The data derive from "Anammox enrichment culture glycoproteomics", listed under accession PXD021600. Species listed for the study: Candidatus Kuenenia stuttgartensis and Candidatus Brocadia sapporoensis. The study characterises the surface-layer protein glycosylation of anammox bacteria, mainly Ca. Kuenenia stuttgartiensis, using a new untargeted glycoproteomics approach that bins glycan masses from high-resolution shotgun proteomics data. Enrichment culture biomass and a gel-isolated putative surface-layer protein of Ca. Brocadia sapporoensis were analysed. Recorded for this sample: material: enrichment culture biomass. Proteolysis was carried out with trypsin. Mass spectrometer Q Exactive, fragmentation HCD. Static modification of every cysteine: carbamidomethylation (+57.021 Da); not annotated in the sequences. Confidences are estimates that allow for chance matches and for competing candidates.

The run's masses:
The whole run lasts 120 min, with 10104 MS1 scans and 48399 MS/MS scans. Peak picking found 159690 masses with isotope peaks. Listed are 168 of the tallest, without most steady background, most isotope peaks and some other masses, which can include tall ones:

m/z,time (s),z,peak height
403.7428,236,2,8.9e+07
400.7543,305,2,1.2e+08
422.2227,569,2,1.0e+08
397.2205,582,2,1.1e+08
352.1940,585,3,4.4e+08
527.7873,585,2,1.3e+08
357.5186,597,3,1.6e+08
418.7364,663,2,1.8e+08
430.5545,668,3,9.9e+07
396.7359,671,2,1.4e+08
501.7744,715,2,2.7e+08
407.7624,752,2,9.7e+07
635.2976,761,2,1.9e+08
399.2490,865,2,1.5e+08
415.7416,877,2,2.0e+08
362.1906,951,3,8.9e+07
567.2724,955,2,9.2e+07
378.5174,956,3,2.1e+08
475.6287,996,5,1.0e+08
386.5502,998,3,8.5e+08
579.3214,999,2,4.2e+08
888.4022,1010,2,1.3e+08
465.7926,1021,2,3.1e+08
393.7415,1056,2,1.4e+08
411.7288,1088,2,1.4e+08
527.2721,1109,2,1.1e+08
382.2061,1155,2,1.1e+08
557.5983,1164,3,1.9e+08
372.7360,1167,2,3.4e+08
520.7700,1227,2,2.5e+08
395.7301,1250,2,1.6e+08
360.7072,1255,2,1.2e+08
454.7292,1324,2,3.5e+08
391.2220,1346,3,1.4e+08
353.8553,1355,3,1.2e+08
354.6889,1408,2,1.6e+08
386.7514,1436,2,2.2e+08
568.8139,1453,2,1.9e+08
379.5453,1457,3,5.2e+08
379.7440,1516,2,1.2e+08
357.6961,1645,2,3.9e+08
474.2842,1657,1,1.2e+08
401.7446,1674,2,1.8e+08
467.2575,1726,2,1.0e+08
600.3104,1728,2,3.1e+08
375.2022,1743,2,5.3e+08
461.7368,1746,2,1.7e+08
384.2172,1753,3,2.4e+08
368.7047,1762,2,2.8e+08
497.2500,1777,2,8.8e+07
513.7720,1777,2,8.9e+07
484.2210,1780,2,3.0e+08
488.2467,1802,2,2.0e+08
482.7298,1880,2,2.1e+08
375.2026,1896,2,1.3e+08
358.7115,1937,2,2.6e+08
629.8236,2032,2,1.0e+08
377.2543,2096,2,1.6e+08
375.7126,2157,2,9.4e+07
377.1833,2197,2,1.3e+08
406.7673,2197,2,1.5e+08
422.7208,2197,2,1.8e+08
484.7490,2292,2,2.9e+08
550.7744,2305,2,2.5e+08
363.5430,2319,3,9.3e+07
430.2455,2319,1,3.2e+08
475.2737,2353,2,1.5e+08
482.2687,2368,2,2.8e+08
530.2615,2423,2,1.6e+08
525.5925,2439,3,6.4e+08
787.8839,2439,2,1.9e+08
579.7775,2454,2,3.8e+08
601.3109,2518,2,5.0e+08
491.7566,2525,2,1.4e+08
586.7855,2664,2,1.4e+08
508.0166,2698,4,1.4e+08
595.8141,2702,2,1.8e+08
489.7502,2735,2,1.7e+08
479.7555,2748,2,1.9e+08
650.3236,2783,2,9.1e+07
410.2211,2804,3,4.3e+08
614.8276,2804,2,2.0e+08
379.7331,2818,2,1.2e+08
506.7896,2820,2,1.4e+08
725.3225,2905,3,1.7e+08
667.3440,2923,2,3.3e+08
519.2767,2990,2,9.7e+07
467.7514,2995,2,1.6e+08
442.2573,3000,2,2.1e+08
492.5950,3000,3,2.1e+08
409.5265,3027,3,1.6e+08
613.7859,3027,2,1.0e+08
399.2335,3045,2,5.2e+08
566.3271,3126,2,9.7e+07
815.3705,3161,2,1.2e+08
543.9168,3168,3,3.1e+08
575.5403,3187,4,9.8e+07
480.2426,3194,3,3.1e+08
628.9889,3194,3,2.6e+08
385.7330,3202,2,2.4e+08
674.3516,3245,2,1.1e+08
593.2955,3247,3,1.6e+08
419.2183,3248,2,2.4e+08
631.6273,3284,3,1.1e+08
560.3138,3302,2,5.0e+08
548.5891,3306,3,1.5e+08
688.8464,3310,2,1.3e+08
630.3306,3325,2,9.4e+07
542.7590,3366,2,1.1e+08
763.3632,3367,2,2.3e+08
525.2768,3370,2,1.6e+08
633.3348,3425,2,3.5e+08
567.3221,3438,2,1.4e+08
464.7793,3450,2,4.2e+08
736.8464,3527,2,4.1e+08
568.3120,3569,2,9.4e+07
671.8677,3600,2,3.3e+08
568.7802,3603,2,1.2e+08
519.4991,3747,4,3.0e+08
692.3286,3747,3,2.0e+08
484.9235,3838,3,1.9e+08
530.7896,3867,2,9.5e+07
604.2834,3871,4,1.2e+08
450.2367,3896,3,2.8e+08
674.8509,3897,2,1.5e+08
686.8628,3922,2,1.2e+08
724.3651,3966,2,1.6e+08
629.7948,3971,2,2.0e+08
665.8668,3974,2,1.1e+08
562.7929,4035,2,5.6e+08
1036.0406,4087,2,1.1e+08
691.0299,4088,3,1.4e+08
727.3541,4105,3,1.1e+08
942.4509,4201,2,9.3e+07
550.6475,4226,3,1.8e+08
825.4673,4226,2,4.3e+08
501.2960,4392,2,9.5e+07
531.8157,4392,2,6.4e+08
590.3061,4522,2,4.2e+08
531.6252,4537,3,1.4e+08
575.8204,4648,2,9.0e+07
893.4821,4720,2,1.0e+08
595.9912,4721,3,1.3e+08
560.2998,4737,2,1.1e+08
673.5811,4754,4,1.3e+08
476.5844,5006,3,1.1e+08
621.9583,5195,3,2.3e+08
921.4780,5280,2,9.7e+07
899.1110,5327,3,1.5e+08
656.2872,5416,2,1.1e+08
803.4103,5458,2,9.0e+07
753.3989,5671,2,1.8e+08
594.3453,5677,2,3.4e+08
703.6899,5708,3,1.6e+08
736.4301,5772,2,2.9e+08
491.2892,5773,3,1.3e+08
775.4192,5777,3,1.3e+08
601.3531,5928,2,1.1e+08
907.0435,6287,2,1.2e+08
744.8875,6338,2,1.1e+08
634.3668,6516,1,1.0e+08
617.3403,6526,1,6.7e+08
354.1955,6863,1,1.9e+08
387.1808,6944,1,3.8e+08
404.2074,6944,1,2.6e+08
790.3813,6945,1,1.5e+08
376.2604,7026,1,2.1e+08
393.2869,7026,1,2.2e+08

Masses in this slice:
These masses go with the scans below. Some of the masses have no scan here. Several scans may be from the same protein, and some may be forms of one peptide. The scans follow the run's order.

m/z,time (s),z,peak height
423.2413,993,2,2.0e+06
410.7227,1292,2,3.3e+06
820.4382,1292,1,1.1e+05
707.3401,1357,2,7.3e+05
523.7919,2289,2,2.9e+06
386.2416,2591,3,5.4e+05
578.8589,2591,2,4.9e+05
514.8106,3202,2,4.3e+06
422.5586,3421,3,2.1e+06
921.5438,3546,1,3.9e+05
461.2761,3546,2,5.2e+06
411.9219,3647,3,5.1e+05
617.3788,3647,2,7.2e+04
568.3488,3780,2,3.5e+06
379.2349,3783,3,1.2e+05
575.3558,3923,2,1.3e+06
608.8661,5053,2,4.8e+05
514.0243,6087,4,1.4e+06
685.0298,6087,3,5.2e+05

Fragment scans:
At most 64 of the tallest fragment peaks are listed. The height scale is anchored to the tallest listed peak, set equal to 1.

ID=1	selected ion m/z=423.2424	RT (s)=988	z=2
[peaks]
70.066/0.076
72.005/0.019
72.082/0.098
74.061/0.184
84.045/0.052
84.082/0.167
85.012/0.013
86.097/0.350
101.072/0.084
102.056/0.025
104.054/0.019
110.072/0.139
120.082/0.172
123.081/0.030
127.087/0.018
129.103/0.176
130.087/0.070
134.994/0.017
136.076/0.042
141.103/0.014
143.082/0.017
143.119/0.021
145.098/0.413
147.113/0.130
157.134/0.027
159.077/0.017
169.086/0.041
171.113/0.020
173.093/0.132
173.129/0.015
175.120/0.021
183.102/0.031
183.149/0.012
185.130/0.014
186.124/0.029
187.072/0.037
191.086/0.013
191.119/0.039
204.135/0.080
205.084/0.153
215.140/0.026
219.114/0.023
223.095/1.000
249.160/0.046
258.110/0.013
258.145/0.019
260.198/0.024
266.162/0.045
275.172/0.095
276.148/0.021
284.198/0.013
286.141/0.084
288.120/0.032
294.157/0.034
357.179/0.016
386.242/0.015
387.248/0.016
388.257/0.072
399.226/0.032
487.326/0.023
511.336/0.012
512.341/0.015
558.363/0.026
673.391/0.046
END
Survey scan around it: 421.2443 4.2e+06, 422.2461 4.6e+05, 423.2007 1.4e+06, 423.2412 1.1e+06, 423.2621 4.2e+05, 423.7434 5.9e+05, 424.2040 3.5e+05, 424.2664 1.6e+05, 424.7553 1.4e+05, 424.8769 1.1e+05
Possible sequences:
1. TADAVLAGK, probability 0.99
Protein: Small ribosomal subunit protein uS2 (rpsB, Q1Q2J5, Kuenenia stuttgartiensis)
Fragment matches: 145.098 = a2; 86.097 = imm L/I; 74.061 = a1; 129.103 = y1-H2O; 84.082 = imm K-NH3; 173.093 = b2; 147.113 = y1; 72.082 = imm V; 275.172 = y3; 286.141 = int. DAV; 204.135 = y2; 388.257 = y4; 130.087 = y1-NH3; 673.391 = y7; 288.120 = b3; 399.226 = int. DAVL; 186.124 = y2-H2O; 558.363 = y6; 487.326 = y5; 258.145 = y3-NH3; 357.179 = int. ADAV; 284.198 = int. AVL; 258.110 = int. ADA

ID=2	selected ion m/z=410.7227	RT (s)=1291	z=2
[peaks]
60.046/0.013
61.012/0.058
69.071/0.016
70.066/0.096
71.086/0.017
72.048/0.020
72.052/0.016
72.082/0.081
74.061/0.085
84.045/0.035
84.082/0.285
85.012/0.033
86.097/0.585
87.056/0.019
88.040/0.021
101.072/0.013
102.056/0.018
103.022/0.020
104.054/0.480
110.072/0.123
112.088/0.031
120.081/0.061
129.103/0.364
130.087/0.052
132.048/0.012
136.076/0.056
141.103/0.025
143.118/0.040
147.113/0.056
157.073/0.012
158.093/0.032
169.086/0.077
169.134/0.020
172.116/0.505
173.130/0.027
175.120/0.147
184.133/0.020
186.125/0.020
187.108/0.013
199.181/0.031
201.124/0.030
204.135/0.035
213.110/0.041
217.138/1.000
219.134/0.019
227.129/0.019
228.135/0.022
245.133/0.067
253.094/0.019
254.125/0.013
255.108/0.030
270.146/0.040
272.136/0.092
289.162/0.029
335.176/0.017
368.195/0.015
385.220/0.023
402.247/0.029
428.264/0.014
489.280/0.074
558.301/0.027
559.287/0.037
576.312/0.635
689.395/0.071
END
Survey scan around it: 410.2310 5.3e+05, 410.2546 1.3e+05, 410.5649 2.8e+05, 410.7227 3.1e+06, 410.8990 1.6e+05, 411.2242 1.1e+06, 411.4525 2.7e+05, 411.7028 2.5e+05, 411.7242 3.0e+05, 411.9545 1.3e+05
Possible sequences:
1. MISSLNR, probability 0.99
Protein: Small ribosomal subunit protein uS2 (rpsB, Q1Q2J5, Kuenenia stuttgartiensis)
Fragment matches: 217.138 = a2; 576.312 = y5; 86.097 = imm L/I; 104.054 = imm M; 175.120 = y1; 272.136 = y2-NH3; 489.280 = y4; 689.395 = y6; 245.133 = b2; 559.287 = y5-NH3; 158.093 = y1-NH3; 112.088 = imm R-NH3; 201.124 = int. IS; 289.162 = y2; 402.247 = y3; 173.130 = int. IS-CO; 558.301 = y5-H2O; 385.220 = y3-NH3; 228.135 = int. LN; 87.056 = imm N; 60.046 = imm S

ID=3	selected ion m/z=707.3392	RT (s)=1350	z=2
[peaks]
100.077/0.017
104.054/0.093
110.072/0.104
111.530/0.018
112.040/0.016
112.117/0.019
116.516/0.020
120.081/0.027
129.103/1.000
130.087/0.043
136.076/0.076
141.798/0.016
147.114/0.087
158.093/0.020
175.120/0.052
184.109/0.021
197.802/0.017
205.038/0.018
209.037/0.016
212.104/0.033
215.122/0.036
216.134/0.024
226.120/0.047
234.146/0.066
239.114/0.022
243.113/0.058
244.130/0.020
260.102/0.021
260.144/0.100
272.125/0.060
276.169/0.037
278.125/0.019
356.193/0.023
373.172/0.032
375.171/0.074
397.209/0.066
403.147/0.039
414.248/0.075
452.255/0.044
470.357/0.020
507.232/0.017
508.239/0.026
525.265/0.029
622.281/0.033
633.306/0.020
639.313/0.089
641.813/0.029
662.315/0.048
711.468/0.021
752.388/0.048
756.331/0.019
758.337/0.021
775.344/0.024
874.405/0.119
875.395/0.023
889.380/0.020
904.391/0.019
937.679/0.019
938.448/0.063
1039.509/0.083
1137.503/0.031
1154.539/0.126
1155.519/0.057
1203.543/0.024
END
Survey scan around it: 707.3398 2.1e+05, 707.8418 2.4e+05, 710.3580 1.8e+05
Possible sequences:
1. MKDTGEINQYSK, probability 0.99
Protein: Small ribosomal subunit protein uS2 (rpsB, Q1Q2J5, Kuenenia stuttgartiensis)
Fragment matches: 129.103 = y1-H2O; 1154.539 = y10; 260.144 = b2; 104.054 = imm M; 639.313 = y5; 147.114 = y1; 1039.509 = y9; 136.076 = imm Y; 375.171 = b3; 234.146 = y2; 397.209 = y3; 938.448 = y8; 243.113 = b2-NH3; 752.388 = y6; 130.087 = y1-NH3; 403.147 = int. DTGE; 622.281 = y5-NH3; 1137.503 = y10-NH3; 525.265 = y4; 641.813 = y11(2+); 508.239 = y4-NH3; 216.134 = y2-H2O; 356.193 = int. INQ; 758.337 = b7-NH3; 633.306 = y11-NH3(2+)

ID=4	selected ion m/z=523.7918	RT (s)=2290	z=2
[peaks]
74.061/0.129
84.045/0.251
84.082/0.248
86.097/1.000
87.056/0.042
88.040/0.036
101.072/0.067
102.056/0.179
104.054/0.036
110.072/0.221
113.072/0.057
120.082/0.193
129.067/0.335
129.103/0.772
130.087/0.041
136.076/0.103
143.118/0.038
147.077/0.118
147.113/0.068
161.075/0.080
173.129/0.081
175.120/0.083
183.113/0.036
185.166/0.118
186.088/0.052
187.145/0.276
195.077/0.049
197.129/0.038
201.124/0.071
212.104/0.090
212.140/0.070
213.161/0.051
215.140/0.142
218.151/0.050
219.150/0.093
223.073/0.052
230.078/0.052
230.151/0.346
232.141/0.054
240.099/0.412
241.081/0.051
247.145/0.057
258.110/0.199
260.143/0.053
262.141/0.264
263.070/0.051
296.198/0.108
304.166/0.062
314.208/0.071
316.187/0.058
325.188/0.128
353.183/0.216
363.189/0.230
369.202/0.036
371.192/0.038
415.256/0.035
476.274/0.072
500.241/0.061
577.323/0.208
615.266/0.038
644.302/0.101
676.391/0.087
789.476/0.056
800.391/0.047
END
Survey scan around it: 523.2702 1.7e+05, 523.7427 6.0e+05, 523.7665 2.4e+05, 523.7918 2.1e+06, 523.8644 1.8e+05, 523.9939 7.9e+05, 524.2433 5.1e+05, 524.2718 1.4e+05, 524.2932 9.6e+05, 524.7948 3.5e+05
Possible sequences:
1. EQLVTLTKD, probability 0.99
Protein: Small ribosomal subunit protein uS2 (rpsB, Q1Q2J5, Kuenenia stuttgartiensis)
Fragment matches: 86.097 = imm L/I; 240.099 = b2-H2O; 262.141 = y2; 84.045 = imm E-H2O; 84.082 = imm K-NH3; 363.189 = y3; 353.183 = b3-H2O; 577.323 = y5; 258.110 = b2; 102.056 = a1; 74.061 = imm T; 296.198 = int. LVT-H2O; 676.391 = y6; 476.274 = y4; 314.208 = int. LVT; 101.072 = imm Q; 316.187 = int. TLT; 789.476 = y7; 241.081 = b2-NH3; 371.192 = b3; 88.040 = imm D; 415.256 = int. VTLT

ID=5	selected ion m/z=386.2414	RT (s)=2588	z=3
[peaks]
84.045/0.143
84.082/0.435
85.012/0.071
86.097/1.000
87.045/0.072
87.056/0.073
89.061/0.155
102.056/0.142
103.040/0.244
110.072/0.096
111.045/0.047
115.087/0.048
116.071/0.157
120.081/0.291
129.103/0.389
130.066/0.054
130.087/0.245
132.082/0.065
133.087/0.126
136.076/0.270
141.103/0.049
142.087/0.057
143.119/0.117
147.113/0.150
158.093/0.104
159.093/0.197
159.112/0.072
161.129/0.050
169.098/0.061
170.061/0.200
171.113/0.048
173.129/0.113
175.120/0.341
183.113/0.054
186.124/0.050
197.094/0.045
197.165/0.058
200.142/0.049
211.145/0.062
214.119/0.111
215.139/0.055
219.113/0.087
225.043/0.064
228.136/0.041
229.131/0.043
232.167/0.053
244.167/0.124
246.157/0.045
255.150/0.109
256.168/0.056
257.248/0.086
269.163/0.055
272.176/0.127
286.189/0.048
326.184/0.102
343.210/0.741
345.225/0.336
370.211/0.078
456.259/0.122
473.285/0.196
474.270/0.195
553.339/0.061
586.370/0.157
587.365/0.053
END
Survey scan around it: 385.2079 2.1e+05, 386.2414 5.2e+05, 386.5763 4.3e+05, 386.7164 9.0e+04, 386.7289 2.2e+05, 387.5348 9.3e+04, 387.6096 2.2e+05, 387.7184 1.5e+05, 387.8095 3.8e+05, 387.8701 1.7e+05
Possible sequences:
1. KILTNLEGIR, probability 0.90
Protein: Small ribosomal subunit protein uS2 (rpsB, Q1Q2J5, Kuenenia stuttgartiensis)
Fragment matches: 86.097 = imm L/I; 84.082 = imm K-NH3; 175.120 = y1; 345.225 = y3; 474.270 = y4; 84.045 = imm E-H2O; 102.056 = imm E; 456.259 = y4-H2O; 158.093 = y1-NH3; 87.056 = imm N; 553.339 = b5-NH3

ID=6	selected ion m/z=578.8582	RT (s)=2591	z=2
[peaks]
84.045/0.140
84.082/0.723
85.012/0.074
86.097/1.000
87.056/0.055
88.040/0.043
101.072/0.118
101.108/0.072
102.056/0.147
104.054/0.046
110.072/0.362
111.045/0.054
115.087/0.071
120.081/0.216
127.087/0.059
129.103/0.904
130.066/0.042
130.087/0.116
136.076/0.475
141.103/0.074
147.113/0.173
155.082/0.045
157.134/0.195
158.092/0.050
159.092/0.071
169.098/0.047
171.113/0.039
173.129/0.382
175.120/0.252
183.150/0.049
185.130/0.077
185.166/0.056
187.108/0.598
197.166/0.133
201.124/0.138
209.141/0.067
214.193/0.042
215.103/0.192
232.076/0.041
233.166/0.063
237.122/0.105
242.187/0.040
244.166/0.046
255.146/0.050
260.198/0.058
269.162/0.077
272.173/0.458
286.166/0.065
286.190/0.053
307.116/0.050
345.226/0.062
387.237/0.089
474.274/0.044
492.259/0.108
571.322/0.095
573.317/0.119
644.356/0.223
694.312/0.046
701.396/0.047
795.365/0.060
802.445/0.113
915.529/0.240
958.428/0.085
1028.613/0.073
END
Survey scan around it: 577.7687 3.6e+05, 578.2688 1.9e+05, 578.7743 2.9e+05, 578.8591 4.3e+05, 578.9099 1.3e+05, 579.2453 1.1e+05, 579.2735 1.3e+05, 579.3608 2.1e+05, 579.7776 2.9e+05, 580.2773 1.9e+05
Same neutral mass as scan 5, in a different charge state and at about the same time. Recurring here: that scan's y1, y3 and y4.
Possible sequences:
1. KILTNLEGIR, probability 0.99
Protein: Small ribosomal subunit protein uS2 (rpsB, Q1Q2J5, Kuenenia stuttgartiensis)
Fragment matches: 86.097 = imm L/I; 84.082 = imm K-NH3; 175.120 = y1; 915.529 = y8; 102.056 = imm E; 84.045 = imm E-H2O; 802.445 = y7; 1028.613 = y9; 101.108 = a1; 345.226 = y3; 87.056 = imm N; 158.092 = y1-NH3; 701.396 = y6; 474.274 = y4; 214.193 = a2; 242.187 = b2

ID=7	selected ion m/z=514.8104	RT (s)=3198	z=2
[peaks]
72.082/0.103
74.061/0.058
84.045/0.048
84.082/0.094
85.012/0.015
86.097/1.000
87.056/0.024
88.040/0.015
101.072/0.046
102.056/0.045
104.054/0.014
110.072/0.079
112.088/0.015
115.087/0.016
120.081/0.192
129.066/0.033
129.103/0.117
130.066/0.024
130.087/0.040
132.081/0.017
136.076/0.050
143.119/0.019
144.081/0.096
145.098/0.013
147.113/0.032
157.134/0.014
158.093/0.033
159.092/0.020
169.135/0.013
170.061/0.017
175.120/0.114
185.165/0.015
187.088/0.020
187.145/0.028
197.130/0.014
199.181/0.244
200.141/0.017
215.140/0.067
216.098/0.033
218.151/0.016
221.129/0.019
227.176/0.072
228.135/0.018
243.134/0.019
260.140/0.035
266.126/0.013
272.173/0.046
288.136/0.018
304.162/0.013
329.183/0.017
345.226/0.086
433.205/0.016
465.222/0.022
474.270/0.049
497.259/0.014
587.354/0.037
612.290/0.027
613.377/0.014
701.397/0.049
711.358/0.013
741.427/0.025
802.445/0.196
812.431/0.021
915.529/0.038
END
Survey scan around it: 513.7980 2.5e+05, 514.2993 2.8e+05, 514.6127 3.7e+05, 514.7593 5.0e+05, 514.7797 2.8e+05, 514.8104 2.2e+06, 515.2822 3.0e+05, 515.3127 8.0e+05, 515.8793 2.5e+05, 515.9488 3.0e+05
Against scan 6, this peptide measures about 128.10 Da lighter. Shared peaks include scan 6's y1, y3, y4, y6, y7 and y8.
Possible sequences:
1. ILTNLEGIR, probability 0.99
Protein: Small ribosomal subunit protein uS2 (rpsB, Q1Q2J5, Kuenenia stuttgartiensis)
Fragment matches: 86.097 = imm L/I; 199.181 = a2; 802.445 = y7; 175.120 = y1; 345.226 = y3; 227.176 = b2; 215.140 = int. LT; 74.061 = imm T; 701.397 = y6; 474.270 = y4; 84.045 = imm E-H2O; 102.056 = imm E; 915.529 = y8; 587.354 = y5; 216.098 = int. TN; 158.093 = y1-NH3; 187.145 = int. LT-CO; 87.056 = imm N; 243.134 = int. LE; 228.135 = int. NL; 200.141 = int. NL-CO; 329.183 = int. LTN; 112.088 = imm R-NH3; 197.130 = int. LT-H2O

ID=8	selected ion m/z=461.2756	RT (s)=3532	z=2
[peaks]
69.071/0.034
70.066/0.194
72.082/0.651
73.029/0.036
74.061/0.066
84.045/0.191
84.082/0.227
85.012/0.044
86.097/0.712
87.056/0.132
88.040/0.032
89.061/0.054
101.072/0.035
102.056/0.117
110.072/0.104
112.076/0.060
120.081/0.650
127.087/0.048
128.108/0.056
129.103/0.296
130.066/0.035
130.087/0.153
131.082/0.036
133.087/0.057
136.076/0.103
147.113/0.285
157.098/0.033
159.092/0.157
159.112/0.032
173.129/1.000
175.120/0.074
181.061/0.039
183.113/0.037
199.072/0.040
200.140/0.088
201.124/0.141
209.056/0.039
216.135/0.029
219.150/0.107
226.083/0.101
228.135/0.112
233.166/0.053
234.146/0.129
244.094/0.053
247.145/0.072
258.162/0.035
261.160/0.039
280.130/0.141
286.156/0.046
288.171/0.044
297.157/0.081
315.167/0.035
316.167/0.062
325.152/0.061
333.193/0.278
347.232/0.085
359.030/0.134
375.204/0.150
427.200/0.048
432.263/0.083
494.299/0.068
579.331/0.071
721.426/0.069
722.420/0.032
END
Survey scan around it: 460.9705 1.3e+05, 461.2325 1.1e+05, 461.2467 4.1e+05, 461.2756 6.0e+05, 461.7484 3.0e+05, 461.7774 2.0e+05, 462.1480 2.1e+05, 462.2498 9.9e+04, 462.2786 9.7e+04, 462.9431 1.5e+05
Possible sequences:
1. SINLFLSK, probability 0.99
Protein: Small ribosomal subunit protein uS2 (rpsB, Q1Q2J5, Kuenenia stuttgartiensis)
Fragment matches: 173.129 = a2; 86.097 = imm L/I; 120.081 = imm F; 129.103 = y1-H2O; 147.113 = y1; 84.082 = imm K-NH3; 130.087 = y1-NH3; 375.204 = int. NLF; 201.124 = b2; 87.056 = imm N; 234.146 = y2; 228.135 = int. IN; 200.140 = int. IN-CO; 347.232 = y3; 297.157 = b3-H2O; 721.426 = y6; 494.299 = y4; 233.166 = int. LF-CO; 261.160 = int. LF; 183.113 = b2-H2O; 315.167 = b3; 216.135 = y2-H2O

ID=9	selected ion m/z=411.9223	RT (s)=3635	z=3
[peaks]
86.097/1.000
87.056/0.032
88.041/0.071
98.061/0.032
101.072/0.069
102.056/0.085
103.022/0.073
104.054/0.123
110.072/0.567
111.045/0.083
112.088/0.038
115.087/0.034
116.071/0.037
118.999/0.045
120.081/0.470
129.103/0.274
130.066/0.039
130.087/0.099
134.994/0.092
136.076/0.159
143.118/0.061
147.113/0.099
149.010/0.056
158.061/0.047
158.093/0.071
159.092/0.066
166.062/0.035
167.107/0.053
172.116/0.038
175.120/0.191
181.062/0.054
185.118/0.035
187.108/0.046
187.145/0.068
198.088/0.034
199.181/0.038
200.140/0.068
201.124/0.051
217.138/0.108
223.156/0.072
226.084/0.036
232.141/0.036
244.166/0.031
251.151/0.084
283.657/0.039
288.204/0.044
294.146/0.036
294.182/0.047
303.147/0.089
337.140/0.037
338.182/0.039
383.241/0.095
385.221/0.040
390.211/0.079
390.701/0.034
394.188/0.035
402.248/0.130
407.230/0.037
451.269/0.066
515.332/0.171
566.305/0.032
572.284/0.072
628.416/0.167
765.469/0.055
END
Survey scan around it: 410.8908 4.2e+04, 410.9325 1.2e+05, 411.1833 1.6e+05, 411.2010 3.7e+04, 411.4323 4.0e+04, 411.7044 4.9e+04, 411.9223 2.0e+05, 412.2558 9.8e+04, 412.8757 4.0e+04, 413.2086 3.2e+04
Possible sequences:
1. QNLIHIINLR, probability 0.99
Protein: Small ribosomal subunit protein uS2 (rpsB, Q1Q2J5, Kuenenia stuttgartiensis)
Fragment matches: 86.097 = imm L/I; 110.072 = imm H; 175.120 = y1; 515.332 = y4; 628.416 = y5; 402.248 = y3; 383.241 = y6(2+); 251.151 = int. IH; 223.156 = int. IH-CO; 158.093 = y1-NH3; 101.072 = a1; 451.269 = b4-H2O; 765.469 = y6; 288.204 = y2; 385.221 = y3-NH3; 338.182 = b3-H2O; 112.088 = imm R-NH3; 226.084 = b2-NH3; 87.056 = imm N

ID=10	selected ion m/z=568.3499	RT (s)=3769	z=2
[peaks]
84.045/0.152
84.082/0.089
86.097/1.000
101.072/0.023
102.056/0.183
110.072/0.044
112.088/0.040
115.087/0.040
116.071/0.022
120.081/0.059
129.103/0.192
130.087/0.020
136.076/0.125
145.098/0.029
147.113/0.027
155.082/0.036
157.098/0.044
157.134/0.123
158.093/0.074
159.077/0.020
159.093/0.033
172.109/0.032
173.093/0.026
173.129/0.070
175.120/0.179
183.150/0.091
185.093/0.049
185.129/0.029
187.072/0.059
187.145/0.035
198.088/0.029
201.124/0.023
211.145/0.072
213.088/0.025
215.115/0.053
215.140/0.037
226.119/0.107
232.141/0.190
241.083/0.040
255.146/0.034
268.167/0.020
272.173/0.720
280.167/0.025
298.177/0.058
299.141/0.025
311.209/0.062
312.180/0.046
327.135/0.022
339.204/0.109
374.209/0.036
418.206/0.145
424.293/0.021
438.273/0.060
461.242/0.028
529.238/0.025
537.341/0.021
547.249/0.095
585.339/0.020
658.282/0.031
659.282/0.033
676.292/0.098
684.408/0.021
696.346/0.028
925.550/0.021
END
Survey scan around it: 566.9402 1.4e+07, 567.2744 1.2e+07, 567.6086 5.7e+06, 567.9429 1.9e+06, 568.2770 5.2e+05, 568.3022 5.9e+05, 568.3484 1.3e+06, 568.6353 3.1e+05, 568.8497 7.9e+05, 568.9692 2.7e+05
Possible sequences:
1. LPGALVVVDPR, probability 0.99
Protein: Small ribosomal subunit protein uS2 (rpsB, Q1Q2J5, Kuenenia stuttgartiensis)
Fragment matches: 86.097 = imm L/I; 272.173 = y2; 175.120 = y1; 157.134 = int. AL-CO; 339.204 = b4; 226.119 = int. PGA; 183.150 = a2; 158.093 = y1-NH3; 211.145 = b2; 311.209 = a4; 438.273 = int. PGALV; 112.088 = imm R-NH3; 155.082 = int. PG; 255.146 = y2-NH3; 185.129 = int. AL; 213.088 = int. DP; 537.341 = int. PGALVV; 925.550 = y9; 684.408 = y6; 585.339 = y5; 268.167 = b3
Likely also present: SPIYYAAGSIEEGEGR, 3+, precursor 566.94. Ions: 185.093 = b2; 232.141 = y2; 298.177 = b3; 418.206 = y4; 461.242 = b4; 547.249 = y5; 676.292 = y6

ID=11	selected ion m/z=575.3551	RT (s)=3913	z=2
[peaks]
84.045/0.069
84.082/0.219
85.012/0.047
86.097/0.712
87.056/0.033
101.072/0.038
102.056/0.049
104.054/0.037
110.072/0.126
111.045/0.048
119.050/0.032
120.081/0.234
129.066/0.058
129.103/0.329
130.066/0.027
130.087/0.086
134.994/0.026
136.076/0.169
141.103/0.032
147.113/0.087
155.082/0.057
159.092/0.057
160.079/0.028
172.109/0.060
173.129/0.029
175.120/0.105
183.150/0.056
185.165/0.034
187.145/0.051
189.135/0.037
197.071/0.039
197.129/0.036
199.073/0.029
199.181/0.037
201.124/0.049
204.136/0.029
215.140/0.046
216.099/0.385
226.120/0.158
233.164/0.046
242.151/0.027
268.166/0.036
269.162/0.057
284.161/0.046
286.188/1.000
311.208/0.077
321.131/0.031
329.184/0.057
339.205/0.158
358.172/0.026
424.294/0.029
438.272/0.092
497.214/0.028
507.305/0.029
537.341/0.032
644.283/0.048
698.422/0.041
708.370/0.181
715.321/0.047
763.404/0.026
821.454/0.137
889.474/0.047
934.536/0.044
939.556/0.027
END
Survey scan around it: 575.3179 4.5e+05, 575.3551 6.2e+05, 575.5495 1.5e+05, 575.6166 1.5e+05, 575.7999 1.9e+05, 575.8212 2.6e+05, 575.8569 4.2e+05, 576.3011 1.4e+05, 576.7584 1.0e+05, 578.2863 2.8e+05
Relative to scan 10, the neutral mass is about 14.01 Da heavier. Recurring here: that scan's b3 and b4. Shifted by that mass: that scan's y1 to 189.135, y2 to 286.188, y6 to 698.422.
Possible sequences:
1. LPGALVVVDPR[Methyl], probability 0.90
Protein: Small ribosomal subunit protein uS2 (rpsB, Q1Q2J5, Kuenenia stuttgartiensis)
Fragment matches: 286.188 = y2; 86.097 = imm L/I; 226.120 = int. PGA; 339.205 = b4; 438.272 = int. PGALV; 311.208 = a4; 172.109 = y1-NH3; 269.162 = y2-NH3; 183.150 = a2; 698.422 = y6; 189.135 = y1; 268.166 = b3; 537.341 = int. PGALVV; 242.151 = int. GAL

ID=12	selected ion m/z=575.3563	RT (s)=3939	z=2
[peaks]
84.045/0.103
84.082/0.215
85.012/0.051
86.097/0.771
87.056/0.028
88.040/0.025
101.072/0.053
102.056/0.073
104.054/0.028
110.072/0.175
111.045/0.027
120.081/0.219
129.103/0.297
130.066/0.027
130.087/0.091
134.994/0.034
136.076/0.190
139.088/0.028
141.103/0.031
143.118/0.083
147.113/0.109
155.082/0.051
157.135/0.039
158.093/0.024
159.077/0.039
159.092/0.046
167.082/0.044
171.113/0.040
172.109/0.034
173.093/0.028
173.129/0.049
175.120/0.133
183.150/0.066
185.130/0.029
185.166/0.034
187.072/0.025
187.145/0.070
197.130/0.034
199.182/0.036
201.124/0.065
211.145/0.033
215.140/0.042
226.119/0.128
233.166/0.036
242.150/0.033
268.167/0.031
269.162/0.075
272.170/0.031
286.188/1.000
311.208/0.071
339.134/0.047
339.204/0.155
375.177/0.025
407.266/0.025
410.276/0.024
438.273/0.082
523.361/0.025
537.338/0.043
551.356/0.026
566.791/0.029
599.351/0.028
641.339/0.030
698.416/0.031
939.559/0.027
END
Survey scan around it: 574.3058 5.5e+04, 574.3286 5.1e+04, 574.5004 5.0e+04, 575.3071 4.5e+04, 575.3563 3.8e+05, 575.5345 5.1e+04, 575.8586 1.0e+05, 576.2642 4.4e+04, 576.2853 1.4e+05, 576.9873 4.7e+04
The same precursor as scan 11 and at about the same time. Shared peaks include that scan's b3, b4, y2 and y6.
Possible sequences:
1. LPGALVVVDPR[Methyl], probability 0.70
Protein: Small ribosomal subunit protein uS2 (rpsB, Q1Q2J5, Kuenenia stuttgartiensis), if the peptide is right
Fragment matches: 286.188 = y2; 86.097 = imm L/I; 339.204 = b4; 226.119 = int. PGA; 438.273 = int. PGALV; 269.162 = y2-NH3; 311.208 = a4; 183.150 = a2; 155.082 = int. PG; 537.338 = int. PGALVV; 157.135 = int. AL-CO; 172.109 = y1-NH3; 211.145 = b2; 242.150 = int. GAL; 698.416 = y6; 268.167 = b3; 185.130 = int. AL; 599.351 = y5; 939.559 = y9; 551.356 = b6; 88.040 = imm D; 523.361 = a6

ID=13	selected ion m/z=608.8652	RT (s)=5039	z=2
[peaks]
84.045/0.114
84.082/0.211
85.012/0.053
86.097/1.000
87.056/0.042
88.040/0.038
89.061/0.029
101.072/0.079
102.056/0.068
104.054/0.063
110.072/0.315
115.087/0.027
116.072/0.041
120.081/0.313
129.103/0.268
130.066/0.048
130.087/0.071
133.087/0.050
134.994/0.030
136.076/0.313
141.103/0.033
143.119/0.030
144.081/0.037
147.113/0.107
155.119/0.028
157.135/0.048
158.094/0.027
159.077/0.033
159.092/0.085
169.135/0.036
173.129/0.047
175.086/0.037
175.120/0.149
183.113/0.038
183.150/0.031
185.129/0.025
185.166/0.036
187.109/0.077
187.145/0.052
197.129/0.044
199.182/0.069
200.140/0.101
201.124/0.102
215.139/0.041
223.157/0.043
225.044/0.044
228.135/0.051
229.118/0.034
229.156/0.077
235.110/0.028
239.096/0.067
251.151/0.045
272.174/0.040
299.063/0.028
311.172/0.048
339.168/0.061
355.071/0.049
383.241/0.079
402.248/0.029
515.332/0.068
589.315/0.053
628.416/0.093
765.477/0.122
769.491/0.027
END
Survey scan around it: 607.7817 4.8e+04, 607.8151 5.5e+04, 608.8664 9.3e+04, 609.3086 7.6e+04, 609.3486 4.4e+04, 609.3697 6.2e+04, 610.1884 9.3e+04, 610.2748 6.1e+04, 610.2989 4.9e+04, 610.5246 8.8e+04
Compared with scan 9, the neutral mass is about 17.03 Da lighter. The peaks in common include scan 9's y1, y3, y4, y5, y6 and y6(2+).
Possible sequences:
1. [Gln->pyro-Glu]-QNLIHIINLR, probability 0.99
Protein: Small ribosomal subunit protein uS2 (rpsB, Q1Q2J5, Kuenenia stuttgartiensis)
Fragment matches: 86.097 = imm L/I; 110.072 = imm H; 175.120 = y1; 765.477 = y6; 84.045 = a1; 628.416 = y5; 383.241 = y6(2+); 101.072 = imm Q; 515.332 = y4; 339.168 = b3; 589.315 = b5; 311.172 = a3; 87.056 = imm N; 402.248 = y3; 158.094 = y1-NH3

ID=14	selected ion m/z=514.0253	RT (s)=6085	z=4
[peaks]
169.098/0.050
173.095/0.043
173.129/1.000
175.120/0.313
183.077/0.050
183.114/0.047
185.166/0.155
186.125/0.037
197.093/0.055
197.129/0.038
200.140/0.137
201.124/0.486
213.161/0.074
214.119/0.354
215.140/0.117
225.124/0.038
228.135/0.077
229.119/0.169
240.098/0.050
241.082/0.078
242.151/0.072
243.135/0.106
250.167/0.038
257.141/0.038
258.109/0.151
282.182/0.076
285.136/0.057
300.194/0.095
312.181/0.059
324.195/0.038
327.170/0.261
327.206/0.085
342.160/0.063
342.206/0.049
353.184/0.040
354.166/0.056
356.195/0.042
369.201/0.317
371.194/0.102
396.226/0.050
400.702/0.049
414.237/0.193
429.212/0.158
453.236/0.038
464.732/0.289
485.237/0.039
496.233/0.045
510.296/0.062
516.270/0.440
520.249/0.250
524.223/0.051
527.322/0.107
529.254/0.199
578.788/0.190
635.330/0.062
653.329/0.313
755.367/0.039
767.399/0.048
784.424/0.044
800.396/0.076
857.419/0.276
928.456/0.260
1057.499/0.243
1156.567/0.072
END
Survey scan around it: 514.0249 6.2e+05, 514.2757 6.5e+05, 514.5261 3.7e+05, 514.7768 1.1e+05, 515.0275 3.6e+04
Possible sequences:
1. SIVNIQELVEAGFHFGHR, probability 0.99
Protein: Small ribosomal subunit protein uS2 (rpsB, Q1Q2J5, Kuenenia stuttgartiensis)
Fragment matches: 173.129 = a2; 201.124 = b2; 516.270 = y4; 214.119 = int. VN; 369.201 = y3; 653.329 = y5; 175.120 = y1; 464.732 = y8(2+); 857.419 = y7; 327.170 = y5(2+); 928.456 = y8; 520.249 = y9-H2O(2+); 1057.499 = y9; 529.254 = y9(2+); 414.237 = b4; 578.788 = y10(2+); 229.119 = int. VE; 429.212 = y7(2+); 185.166 = int. IV-CO; 258.109 = int. QE; 200.140 = int. NI-CO; 215.140 = int. EL-CO; 527.322 = b5; 243.135 = int. EL; 371.194 = int. IQE; 300.194 = b3; 327.206 = int. IVN; 228.135 = int. NI; 282.182 = b3-H2O; 800.396 = y6; 213.161 = int. IV; 1156.567 = y10; 242.151 = int. IQ; 342.160 = int. GFH; 510.296 = b5-NH3; 635.330 = y11(2+); 312.181 = y2; 285.136 = int. FH; 396.226 = b4-H2O; 240.098 = int. QE-H2O; 400.702 = y6(2+); 342.206 = int. ELV; 767.399 = b7-NH3; 183.114 = b2-H2O; 784.424 = b7; 356.195 = int. NIQ; 353.184 = int. IQE-H2O; 755.367 = y13-NH3(2+); 485.237 = int. NIQE; 257.141 = int. FH-CO; 324.195 = int. ELV-H2O; 225.124 = int. EL-H2O; 186.125 = int. VN-CO

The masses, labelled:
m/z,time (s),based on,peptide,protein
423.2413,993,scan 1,TADAVLAGK,rpsB
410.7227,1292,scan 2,MISSLNR,rpsB
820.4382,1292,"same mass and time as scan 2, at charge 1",MISSLNR,rpsB
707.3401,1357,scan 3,MKDTGEINQYSK,rpsB
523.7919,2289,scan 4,EQLVTLTKD,rpsB
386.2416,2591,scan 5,KILTNLEGIR,rpsB
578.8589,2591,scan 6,KILTNLEGIR,rpsB
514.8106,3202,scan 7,ILTNLEGIR,rpsB
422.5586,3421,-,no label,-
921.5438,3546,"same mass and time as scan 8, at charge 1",SINLFLSK,rpsB
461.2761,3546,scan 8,SINLFLSK,rpsB
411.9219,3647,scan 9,QNLIHIINLR,rpsB
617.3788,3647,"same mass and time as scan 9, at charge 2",QNLIHIINLR,rpsB
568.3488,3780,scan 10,LPGALVVVDPR,rpsB
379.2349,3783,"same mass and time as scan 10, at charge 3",LPGALVVVDPR,rpsB
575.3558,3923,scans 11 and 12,LPGALVVVDPR[Methyl],rpsB
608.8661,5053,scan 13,[Gln->pyro-Glu]-QNLIHIINLR,rpsB
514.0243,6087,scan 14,SIVNIQELVEAGFHFGHR,rpsB
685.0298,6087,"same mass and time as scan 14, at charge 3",SIVNIQELVEAGFHFGHR,rpsB

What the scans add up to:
- Scans 1, 2, 3, 4, 5, 6, 7, 8, 9, 10, 11, 13 and 14: 10 peptides of Small ribosomal subunit protein uS2 (rpsB, Q1Q2J5, Kuenenia stuttgartiensis). These scans cover residues 2-19, 35-44, 120-131, 133-139, 143-152, 157-167 and 209-234 of its 234 residues. Scan 12 may belong here too.